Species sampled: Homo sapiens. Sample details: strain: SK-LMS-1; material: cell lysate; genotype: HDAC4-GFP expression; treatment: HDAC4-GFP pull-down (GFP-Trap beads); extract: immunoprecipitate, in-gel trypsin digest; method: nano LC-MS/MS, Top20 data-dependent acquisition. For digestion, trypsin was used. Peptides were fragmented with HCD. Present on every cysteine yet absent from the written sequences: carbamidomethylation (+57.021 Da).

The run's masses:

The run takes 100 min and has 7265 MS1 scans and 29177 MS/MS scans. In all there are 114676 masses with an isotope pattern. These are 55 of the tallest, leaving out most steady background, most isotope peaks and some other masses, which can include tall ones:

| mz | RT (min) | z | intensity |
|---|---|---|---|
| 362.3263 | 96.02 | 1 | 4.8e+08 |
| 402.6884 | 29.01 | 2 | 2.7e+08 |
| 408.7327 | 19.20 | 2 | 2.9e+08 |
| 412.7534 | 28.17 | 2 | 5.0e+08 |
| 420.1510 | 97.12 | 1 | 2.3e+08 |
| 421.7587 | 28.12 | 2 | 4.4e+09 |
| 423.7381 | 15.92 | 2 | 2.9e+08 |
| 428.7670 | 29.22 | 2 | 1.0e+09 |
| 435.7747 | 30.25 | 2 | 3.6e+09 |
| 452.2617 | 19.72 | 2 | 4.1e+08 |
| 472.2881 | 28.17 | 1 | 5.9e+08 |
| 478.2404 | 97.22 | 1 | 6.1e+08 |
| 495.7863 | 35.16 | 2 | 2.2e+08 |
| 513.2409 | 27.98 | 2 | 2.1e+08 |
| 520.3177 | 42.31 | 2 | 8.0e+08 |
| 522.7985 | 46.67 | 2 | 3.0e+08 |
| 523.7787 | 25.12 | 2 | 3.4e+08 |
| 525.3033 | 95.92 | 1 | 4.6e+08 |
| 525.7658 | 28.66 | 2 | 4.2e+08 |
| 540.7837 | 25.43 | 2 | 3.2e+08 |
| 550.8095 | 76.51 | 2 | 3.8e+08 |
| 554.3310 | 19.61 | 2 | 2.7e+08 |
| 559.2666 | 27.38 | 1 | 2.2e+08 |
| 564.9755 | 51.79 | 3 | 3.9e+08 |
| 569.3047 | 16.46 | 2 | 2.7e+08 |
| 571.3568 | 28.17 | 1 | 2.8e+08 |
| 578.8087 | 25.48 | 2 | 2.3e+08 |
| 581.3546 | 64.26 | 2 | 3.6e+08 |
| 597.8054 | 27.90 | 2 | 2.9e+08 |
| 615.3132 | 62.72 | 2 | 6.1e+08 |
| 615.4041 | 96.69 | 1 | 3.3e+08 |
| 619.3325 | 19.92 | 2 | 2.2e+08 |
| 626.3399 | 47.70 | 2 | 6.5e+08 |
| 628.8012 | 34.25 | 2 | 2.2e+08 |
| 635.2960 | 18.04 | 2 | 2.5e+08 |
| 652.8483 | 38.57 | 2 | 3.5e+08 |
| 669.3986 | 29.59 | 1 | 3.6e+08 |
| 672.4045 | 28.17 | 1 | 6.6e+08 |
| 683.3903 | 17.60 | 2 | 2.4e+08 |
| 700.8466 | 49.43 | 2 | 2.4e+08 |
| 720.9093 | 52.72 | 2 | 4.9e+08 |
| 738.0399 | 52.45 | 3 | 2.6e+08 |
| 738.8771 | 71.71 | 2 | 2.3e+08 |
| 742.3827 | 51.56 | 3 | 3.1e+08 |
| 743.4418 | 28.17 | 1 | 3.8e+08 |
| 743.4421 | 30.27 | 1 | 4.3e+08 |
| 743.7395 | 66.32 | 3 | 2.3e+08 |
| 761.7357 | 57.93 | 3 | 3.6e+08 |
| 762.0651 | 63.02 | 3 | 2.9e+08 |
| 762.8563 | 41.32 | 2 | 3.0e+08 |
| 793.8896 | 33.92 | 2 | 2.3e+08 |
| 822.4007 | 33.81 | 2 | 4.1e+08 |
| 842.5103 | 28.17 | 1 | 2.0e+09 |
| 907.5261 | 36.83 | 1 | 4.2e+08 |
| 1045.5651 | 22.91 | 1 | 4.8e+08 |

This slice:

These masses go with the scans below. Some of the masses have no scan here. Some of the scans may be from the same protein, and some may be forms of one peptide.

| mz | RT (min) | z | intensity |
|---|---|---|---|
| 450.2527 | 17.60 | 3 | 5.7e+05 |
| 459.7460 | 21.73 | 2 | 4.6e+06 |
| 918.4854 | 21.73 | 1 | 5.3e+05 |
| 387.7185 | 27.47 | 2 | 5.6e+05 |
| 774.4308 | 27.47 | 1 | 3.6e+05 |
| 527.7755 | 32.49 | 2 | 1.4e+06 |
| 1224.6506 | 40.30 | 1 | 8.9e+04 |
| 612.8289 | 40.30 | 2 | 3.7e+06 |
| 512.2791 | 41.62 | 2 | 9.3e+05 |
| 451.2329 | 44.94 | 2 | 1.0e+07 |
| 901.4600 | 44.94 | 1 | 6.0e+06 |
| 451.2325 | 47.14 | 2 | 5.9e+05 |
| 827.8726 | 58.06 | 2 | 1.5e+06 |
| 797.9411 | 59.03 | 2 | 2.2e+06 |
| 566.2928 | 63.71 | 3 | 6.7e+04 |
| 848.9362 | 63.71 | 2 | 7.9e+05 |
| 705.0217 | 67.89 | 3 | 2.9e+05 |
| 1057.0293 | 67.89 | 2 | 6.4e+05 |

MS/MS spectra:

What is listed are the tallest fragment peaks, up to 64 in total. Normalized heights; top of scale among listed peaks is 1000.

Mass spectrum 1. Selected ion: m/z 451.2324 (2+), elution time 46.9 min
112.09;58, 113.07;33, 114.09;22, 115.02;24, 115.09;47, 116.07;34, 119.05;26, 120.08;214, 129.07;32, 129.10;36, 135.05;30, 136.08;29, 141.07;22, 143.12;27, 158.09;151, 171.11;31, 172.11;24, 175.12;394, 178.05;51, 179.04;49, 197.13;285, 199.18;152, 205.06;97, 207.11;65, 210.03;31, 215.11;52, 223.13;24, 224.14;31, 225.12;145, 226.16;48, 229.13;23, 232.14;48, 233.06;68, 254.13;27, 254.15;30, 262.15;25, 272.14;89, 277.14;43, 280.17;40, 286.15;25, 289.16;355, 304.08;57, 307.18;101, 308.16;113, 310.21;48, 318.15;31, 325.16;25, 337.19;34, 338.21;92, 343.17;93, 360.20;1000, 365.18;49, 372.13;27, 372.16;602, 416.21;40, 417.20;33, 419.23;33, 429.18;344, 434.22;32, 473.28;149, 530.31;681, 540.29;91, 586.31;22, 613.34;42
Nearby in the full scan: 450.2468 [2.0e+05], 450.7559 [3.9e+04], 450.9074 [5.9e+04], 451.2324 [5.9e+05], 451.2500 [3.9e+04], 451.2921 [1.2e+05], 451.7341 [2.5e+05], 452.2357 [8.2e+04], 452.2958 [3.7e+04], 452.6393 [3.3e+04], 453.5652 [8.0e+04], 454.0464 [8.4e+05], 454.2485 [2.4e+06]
ID: [-17.0265]-QLM[+15.9949]GLAGGR
Confidence in the match: confident
Assignments:
112.09  R-NH3 immonium
129.07  int. AG
143.12  int. GL-CO
158.09  y1-NH3
171.11  int. GL
175.12  y1
197.13  a2
205.06  int. M[+15.9949]G
207.11  b2-H2O
215.11  y2-NH3
225.12  b2
232.14  y2
272.14  y3-NH3
289.16  y3
308.16  b3-CH4SO
318.15  int. LM[+15.9949]G
343.17  y4-NH3
360.20  y4
365.18  b4-CH4SO
372.16  b3
419.23  precursor-CH4SO++
429.18  b4
473.28  y5
530.31  y6
613.34  y7-CH4SO

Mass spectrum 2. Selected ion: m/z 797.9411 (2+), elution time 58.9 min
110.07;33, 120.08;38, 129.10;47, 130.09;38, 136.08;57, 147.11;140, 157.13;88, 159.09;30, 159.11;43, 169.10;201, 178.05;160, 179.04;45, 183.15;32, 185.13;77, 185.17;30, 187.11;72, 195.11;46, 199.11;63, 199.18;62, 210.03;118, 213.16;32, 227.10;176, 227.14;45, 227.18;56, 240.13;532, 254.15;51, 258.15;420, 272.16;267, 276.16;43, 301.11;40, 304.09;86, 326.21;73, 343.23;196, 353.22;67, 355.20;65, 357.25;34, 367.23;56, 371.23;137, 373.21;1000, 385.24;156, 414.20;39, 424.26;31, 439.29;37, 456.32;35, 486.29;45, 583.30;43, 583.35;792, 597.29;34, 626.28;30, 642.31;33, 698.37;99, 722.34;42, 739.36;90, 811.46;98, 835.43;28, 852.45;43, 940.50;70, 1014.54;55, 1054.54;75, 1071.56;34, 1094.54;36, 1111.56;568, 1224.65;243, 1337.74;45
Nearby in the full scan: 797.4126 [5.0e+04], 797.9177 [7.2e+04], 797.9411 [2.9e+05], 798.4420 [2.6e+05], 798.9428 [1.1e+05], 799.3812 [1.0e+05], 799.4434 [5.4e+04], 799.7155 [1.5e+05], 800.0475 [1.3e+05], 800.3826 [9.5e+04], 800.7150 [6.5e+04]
ID: VSALLGNELDPLPEK
Confidence in the match: confident
Assignments:
129.10  y1-H2O
130.09  y1-NH3
147.11  y1
157.13  int. AL-CO
159.11  a2
169.10  b2-H2O
185.13  int. AL
187.11  b2
199.11  int. PE-CO
199.18  int. LL-CO
227.10  int. PE
227.18  int. LL
240.13  b3-H2O
254.15  int. SAL-H2O
258.15  b3
272.16  int. SAL
276.16  y2
301.11  int. GNE
343.23  a4
353.22  b4-H2O
355.20  y3-H2O
371.23  b4
373.21  y3
385.24  int. SALL
414.20  int. LGNE
486.29  y4
583.35  y5
698.37  y6
811.46  y7
940.50  y8
1054.54  y9
1094.54  y10-NH3
1111.56  y10
1224.65  y11
1337.74  y12

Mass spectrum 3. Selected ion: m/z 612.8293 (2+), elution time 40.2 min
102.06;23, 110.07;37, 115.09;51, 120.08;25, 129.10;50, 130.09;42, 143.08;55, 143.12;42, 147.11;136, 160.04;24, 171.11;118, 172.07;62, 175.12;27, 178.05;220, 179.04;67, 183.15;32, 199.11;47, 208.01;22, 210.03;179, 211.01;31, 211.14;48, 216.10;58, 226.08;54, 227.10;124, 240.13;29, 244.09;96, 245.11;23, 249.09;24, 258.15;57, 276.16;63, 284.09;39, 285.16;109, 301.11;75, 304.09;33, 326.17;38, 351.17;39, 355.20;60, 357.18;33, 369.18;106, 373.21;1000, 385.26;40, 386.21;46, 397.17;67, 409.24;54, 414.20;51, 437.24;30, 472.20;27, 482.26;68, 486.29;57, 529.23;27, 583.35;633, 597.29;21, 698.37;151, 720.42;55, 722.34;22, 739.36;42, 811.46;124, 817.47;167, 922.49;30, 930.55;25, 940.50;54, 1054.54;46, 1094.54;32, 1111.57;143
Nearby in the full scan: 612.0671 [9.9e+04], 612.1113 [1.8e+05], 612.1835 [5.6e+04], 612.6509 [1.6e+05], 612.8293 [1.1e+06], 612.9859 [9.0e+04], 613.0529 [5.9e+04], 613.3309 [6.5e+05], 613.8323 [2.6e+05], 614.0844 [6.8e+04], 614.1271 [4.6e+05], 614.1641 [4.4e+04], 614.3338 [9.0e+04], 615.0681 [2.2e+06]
Compared with scan 2, this peptide measures about 370.22 Da lighter. Recurring here: scan 2's y3, y4, y5, y6, y7, y8, y9 and y10.
ID: LGNELDPLPEK
Confidence in the match: confident
Assignments:
102.06  E immonium
129.10  y1-H2O
130.09  y1-NH3
143.12  a2
147.11  y1
171.11  b2
172.07  int. GN
183.15  int. PL-CO
199.11  int. PE-CO
211.14  int. PL
216.10  int. NE-CO
226.08  int. NE-H2O
227.10  int. PE
244.09  int. NE
258.15  y2-H2O
276.16  y2
285.16  b3
301.11  int. GNE
326.17  int. LDP
355.20  y3-H2O
357.18  int. NEL
373.21  y3
386.21  a4
397.17  b4-NH3
414.20  b4
437.24  int. PLPE
472.20  int. NELD
486.29  y4
583.35  y5
698.37  y6
722.34  b7-NH3
739.36  b7
811.46  y7
922.49  y8-H2O
940.50  y8
1054.54  y9
1094.54  y10-NH3
1111.57  y10

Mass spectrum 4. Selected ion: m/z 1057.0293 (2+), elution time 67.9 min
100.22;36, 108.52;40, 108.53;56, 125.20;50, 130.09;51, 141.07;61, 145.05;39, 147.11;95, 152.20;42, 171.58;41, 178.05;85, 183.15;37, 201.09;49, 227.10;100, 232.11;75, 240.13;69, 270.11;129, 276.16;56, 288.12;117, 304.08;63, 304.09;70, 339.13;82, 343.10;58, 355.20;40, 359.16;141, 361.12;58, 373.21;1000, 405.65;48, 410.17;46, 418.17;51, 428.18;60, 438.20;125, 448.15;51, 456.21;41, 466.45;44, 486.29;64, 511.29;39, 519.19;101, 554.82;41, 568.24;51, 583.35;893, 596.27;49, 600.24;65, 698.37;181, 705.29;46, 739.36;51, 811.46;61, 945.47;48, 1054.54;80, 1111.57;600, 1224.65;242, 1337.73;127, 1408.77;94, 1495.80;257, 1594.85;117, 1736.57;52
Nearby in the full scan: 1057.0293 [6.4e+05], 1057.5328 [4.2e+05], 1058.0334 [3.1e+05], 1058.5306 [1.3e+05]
Compared with scan 2, this peptide measures about 518.18 Da heavier. The peaks in common include scan 2's y4, y5, y6, y7, y9, y10, y11 and y12. Moved by the same mass: that scan's b2 to 705.29 (b7 here).
ID: ASEACVSALLGNELDPLPEK
Confidence in the match: confident
Assignments:
130.09  y1-NH3
141.07  b2-H2O
147.11  y1
201.09  int. EA
227.10  int. PE
270.11  b3-H2O
276.16  y2
288.12  b3
343.10  int. EAC-H2O
355.20  y3-H2O
359.16  b4
361.12  int. EAC
373.21  y3
418.17  int. ACVS
448.15  int. SEAC
486.29  y4
519.19  b5
583.35  y5
600.24  b6-H2O
698.37  y6
705.29  b7
811.46  y7
1054.54  y9
1111.57  y10
1224.65  y11
1337.73  y12
1408.77  y13
1495.80  y14

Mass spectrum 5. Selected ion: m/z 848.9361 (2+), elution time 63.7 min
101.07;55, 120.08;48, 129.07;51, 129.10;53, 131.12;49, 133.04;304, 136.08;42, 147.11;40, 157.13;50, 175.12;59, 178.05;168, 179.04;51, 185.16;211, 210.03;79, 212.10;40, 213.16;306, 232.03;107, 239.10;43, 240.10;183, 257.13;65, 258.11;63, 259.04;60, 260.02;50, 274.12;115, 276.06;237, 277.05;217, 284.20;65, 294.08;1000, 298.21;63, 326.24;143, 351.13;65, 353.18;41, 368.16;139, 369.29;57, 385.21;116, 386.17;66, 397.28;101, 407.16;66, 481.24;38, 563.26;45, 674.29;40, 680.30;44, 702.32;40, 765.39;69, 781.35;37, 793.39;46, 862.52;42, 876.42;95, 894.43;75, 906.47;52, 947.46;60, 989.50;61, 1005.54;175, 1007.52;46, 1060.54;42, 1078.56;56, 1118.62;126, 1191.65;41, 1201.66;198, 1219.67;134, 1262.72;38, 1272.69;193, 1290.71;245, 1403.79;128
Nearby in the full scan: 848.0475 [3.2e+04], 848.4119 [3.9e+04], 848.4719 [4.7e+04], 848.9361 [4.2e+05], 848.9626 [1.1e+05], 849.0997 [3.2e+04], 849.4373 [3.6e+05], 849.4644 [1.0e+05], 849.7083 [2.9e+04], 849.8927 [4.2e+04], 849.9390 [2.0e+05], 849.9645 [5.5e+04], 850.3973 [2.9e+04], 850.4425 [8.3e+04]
ID: IVLALEGGHDLTAICD
Confidence in the match: confident
Assignments:
133.04  C(cam) immonium
185.16  a2
213.16  b2
274.12  int. IC
276.06  y2-H2O
284.20  int. VLA
294.08  y2
298.21  int. LAL
326.24  b3
369.29  a4
397.28  b4
407.16  y3
1005.54  b10
1118.62  b11
1201.66  b12-H2O
1219.67  b12
1272.69  b13-H2O
1290.71  b13
1403.79  b14

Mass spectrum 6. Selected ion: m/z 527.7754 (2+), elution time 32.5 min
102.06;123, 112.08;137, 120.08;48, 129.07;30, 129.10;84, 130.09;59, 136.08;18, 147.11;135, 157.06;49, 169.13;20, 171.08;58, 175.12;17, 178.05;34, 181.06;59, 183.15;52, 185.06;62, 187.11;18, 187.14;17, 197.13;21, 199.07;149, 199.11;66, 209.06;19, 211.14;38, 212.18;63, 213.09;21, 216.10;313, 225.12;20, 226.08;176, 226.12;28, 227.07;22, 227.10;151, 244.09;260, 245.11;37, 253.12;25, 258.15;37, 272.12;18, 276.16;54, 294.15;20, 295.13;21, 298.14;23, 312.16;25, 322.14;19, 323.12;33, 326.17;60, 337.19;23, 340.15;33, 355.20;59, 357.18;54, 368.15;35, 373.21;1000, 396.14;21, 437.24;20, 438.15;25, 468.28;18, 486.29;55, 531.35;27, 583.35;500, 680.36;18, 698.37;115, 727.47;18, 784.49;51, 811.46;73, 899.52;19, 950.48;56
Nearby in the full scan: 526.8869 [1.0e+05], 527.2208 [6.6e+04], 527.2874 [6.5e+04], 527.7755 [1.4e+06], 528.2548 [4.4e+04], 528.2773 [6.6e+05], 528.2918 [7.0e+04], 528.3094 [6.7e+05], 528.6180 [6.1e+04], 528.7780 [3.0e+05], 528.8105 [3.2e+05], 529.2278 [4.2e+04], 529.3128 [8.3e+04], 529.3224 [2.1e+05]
Against scan 3, this peptide measures about 170.11 Da lighter. The peaks in common include scan 3's y1, y2, y3, y4, y5, y6 and y7. Shifted by that mass: that scan's b4 to 244.09 (b2 here).
ID: NELDPLPEK
Confidence in the match: confident
Assignments:
102.06  E immonium
129.10  y1-H2O
130.09  y1-NH3
147.11  y1
183.15  int. PL-CO
199.11  int. PE-CO
211.14  int. PL
213.09  int. DP
216.10  a2
226.08  b2-H2O
227.07  b2-NH3
227.10  int. PE
244.09  b2
258.15  y2-H2O
276.16  y2
326.17  int. LDP
340.15  b3-NH3
355.20  y3-H2O
357.18  b3
373.21  y3
437.24  int. PLPE
468.28  y4-H2O
486.29  y4
583.35  y5
680.36  y6-H2O
698.37  y6
811.46  y7

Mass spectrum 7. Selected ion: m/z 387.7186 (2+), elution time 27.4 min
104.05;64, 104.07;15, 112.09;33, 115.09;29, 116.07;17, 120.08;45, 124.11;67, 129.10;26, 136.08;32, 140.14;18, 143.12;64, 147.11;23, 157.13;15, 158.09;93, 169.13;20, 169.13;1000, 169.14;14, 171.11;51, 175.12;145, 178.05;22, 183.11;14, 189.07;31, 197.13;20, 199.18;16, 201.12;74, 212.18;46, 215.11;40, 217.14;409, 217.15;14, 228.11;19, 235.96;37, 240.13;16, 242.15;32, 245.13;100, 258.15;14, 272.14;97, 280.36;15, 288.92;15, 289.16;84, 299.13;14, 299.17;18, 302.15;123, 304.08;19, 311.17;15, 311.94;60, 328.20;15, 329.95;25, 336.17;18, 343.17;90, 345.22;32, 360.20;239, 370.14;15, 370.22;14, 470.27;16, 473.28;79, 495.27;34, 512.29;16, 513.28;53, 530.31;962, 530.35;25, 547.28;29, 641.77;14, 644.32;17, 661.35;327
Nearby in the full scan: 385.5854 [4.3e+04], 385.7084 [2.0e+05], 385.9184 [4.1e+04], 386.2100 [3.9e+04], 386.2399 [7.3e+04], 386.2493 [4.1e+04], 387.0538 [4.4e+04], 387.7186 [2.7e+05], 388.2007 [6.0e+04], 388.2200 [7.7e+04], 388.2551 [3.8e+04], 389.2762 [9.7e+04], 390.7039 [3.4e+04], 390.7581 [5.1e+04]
Relative to scan 1, this peptide measures about 127.03 Da lighter. Shared peaks include scan 1's y1, y3, y4, y5 and y6. Moved by the same mass: that scan's b3 to 245.13 (b2 here), b4 to 302.15 (b3 here).
ID: LMGLAGGR
Confidence in the match: confident
Assignments:
104.05  M immonium
112.09  R-NH3 immonium
143.12  int. GL-CO
158.09  y1-NH3
171.11  int. GL
175.12  y1
189.07  int. MG
215.11  y2-NH3
217.14  a2
242.15  int. GLA
245.13  b2
272.14  y3-NH3
289.16  y3
299.17  int. GLAG
302.15  b3
343.17  y4-NH3
360.20  y4
473.28  y5
513.28  y6-NH3
530.31  y6
644.32  y7-NH3
661.35  y7

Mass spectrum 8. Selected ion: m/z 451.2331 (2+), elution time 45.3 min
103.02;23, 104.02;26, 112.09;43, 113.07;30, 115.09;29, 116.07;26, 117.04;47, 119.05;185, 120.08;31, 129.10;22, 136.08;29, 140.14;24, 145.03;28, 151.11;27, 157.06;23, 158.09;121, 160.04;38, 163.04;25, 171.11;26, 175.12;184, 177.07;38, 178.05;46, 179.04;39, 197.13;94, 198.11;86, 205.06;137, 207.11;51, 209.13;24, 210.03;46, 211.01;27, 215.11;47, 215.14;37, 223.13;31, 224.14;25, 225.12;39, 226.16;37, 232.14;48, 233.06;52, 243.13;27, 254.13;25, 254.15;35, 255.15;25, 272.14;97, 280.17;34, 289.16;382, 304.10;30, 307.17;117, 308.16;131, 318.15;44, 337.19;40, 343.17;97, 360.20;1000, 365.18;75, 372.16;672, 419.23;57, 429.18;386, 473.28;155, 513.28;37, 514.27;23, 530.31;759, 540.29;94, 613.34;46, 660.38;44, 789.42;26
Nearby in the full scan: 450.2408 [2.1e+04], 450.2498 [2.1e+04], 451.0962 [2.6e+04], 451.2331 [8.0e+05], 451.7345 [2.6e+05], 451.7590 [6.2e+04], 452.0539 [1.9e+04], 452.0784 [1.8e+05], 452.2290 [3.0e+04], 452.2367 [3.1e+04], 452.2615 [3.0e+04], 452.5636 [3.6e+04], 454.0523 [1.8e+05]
The same precursor as scan 1, but 2 min earlier. Recurring here: that scan's b3, b4, y1, y2, y3, y4, y5 and y6.
ID: [-17.0265]-QLM[+15.9949]GLAGGR
Confidence in the match: confident
Assignments:
112.09  R-NH3 immonium
158.09  y1-NH3
171.11  int. GL
175.12  y1
177.07  int. M[+15.9949]G-CO
197.13  a2
205.06  int. M[+15.9949]G
207.11  b2-H2O
215.11  y2-NH3
225.12  b2
232.14  y2
272.14  y3-NH3
289.16  y3
308.16  b3-CH4SO
318.15  int. LM[+15.9949]G
343.17  y4-NH3
360.20  y4
365.18  b4-CH4SO
372.16  b3
419.23  precursor-CH4SO++
429.18  b4
473.28  y5
513.28  y6-NH3
530.31  y6
613.34  y7-CH4SO

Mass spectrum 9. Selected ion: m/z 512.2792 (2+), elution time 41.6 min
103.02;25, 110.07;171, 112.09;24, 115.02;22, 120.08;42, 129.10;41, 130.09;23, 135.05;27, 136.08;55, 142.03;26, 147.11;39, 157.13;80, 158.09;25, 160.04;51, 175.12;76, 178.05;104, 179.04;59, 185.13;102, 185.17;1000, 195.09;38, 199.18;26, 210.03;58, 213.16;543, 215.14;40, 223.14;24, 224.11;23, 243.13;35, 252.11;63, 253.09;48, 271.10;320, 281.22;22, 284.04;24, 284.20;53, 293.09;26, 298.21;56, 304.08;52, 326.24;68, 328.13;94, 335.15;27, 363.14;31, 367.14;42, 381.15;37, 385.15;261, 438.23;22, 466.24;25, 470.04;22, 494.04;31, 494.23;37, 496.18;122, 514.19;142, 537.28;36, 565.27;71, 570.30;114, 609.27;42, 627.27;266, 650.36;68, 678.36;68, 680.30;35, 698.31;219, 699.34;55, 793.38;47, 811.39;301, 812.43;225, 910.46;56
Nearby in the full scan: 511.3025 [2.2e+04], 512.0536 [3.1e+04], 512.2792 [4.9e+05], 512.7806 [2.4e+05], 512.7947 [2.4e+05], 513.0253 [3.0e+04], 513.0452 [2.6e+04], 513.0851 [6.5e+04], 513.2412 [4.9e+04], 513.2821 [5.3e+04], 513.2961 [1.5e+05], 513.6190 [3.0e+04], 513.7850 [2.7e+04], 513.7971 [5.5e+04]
ID: IVLALEGGHD
Confidence in the match: confident
Assignments:
110.07  H immonium
157.13  int. LA-CO
185.13  int. LA
185.17  a2
195.09  int. GH
213.16  b2
215.14  int. LE-CO
243.13  int. LE
252.11  int. GGH
253.09  y2-H2O
271.10  y2
284.20  int. VLA
298.21  int. LAL
326.24  b3
328.13  y3
367.14  y4-H2O
381.15  int. EGGH
385.15  y4
496.18  y5-H2O
514.19  y5
609.27  y6-H2O
627.27  y6
680.30  y7-H2O
698.31  y7
793.38  y8-H2O
811.39  y8
910.46  y9

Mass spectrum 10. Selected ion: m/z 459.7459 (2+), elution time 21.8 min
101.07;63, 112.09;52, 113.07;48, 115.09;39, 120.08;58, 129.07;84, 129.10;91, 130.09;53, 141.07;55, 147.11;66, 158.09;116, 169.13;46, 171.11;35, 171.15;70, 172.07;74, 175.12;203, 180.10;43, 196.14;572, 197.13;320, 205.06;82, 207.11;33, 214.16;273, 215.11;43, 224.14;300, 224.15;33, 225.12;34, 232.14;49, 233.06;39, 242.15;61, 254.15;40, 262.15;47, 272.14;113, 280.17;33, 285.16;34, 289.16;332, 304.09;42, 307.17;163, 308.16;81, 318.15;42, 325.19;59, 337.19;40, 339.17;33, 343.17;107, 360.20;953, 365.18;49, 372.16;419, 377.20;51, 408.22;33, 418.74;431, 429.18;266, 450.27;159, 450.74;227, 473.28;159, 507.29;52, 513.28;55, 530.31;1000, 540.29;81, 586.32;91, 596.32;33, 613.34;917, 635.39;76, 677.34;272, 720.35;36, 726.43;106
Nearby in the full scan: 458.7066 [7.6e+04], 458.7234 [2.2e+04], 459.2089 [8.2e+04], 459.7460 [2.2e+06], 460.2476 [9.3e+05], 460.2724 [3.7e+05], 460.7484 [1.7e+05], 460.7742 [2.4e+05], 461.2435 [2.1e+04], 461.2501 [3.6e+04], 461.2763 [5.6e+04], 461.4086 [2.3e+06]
Against scan 8, the neutral mass is about 17.03 Da heavier. Recurring here: scan 8's y1, y2, y3, y4, y5 and y6. Shifted by that mass: scan 8's b2 to 242.15.
ID: QLM[+15.9949]GLAGGR
Confidence in the match: confident
Assignments:
101.07  a1
112.09  R-NH3 immonium
129.07  int. AG
158.09  y1-NH3
171.11  int. GL
175.12  y1
205.06  int. M[+15.9949]G
214.16  a2
215.11  y2-NH3
224.14  b2-H2O
225.12  b2-NH3
232.14  y2
242.15  b2
272.14  y3-NH3
289.16  y3
307.17  y7-CH4SO++
318.15  int. LM[+15.9949]G
325.19  b3-CH4SO
339.17  y7++
343.17  y4-NH3
360.20  y4
372.16  b3-NH3
429.18  b4-NH3
450.74  precursor-H2O++
473.28  y5
513.28  y6-NH3
530.31  y6
613.34  y7-CH4SO
677.34  y7
726.43  y8-CH4SO

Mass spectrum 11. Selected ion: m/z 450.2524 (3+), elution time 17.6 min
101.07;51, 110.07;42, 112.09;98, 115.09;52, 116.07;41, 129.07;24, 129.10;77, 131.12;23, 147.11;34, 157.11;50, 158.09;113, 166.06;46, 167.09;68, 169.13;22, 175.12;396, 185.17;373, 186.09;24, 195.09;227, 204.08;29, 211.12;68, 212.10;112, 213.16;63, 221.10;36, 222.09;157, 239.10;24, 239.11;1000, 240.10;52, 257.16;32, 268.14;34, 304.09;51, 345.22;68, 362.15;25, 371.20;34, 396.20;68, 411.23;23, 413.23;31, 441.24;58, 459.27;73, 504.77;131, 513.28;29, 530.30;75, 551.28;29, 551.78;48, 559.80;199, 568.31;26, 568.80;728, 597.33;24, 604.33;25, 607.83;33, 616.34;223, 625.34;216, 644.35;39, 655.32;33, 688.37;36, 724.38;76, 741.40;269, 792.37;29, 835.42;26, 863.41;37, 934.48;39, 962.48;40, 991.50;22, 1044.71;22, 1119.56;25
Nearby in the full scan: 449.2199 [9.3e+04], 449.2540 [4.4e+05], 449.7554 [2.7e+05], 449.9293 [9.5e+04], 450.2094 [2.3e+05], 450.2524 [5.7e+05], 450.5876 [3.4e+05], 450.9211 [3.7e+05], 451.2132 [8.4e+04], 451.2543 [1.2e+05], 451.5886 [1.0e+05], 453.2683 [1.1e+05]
ID: VLQQ[-17.0265]RPNANAVR
Confidence in the match: leaning
Assignments:
101.07  Q immonium
112.09  R-NH3 immonium
157.11  y1-H2O
158.09  y1-NH3
175.12  y1
185.17  a2
186.09  int. NA
212.10  int. PN
213.16  b2
240.10  int. QQ[-17.0265]
257.16  y2-NH3
268.14  int. Q[-17.0265]R
345.22  y3
371.20  y7++
396.20  int. QQ[-17.0265]R
459.27  y4
504.77  y9++
513.28  y5-NH3
530.30  y5
568.80  y10++
625.34  y11++
644.35  y6
688.37  b6-NH3
724.38  y7-NH3
741.40  y7
991.50  y9-NH3
1119.56  y10-NH3

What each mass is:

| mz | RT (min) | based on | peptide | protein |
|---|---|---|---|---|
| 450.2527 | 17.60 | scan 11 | VLQQ[-17.0265]RPNANAVR (uncertain) | HDAC4, if the peptide is right |
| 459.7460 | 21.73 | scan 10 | QLM[+15.9949]GLAGGR | HDAC4 |
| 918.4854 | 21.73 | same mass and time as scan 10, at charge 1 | QLM[+15.9949]GLAGGR | HDAC4 |
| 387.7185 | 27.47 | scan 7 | LMGLAGGR | HDAC4 |
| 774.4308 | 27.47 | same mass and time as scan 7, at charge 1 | LMGLAGGR | HDAC4 |
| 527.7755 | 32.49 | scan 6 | NELDPLPEK | HDAC4 |
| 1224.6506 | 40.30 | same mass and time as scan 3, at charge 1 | LGNELDPLPEK | HDAC4 |
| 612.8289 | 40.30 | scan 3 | LGNELDPLPEK | HDAC4 |
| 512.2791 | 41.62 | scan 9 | IVLALEGGHD | HDAC4 |
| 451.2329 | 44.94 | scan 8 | [-17.0265]-QLM[+15.9949]GLAGGR | HDAC4 |
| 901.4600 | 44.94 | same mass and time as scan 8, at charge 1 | [-17.0265]-QLM[+15.9949]GLAGGR | HDAC4 |
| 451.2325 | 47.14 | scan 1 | [-17.0265]-QLM[+15.9949]GLAGGR | HDAC4 |
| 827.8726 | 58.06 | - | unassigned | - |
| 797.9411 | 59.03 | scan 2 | VSALLGNELDPLPEK | HDAC4 |
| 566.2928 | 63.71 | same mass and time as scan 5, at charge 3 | IVLALEGGHDLTAICD | HDAC4 |
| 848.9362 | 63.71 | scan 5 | IVLALEGGHDLTAICD | HDAC4 |
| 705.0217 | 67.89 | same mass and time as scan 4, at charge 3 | ASEACVSALLGNELDPLPEK | HDAC4 |
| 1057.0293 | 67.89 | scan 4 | ASEACVSALLGNELDPLPEK | HDAC4 |

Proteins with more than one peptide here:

- Scans 1, 2, 3, 4, 5, 6, 7, 8, 9 and 10: 8 peptides of Histone deacetylase 4 (HDAC4, P56524). These scans cover residues 959-1003 of its 1084 residues. Scan 11 may belong here too.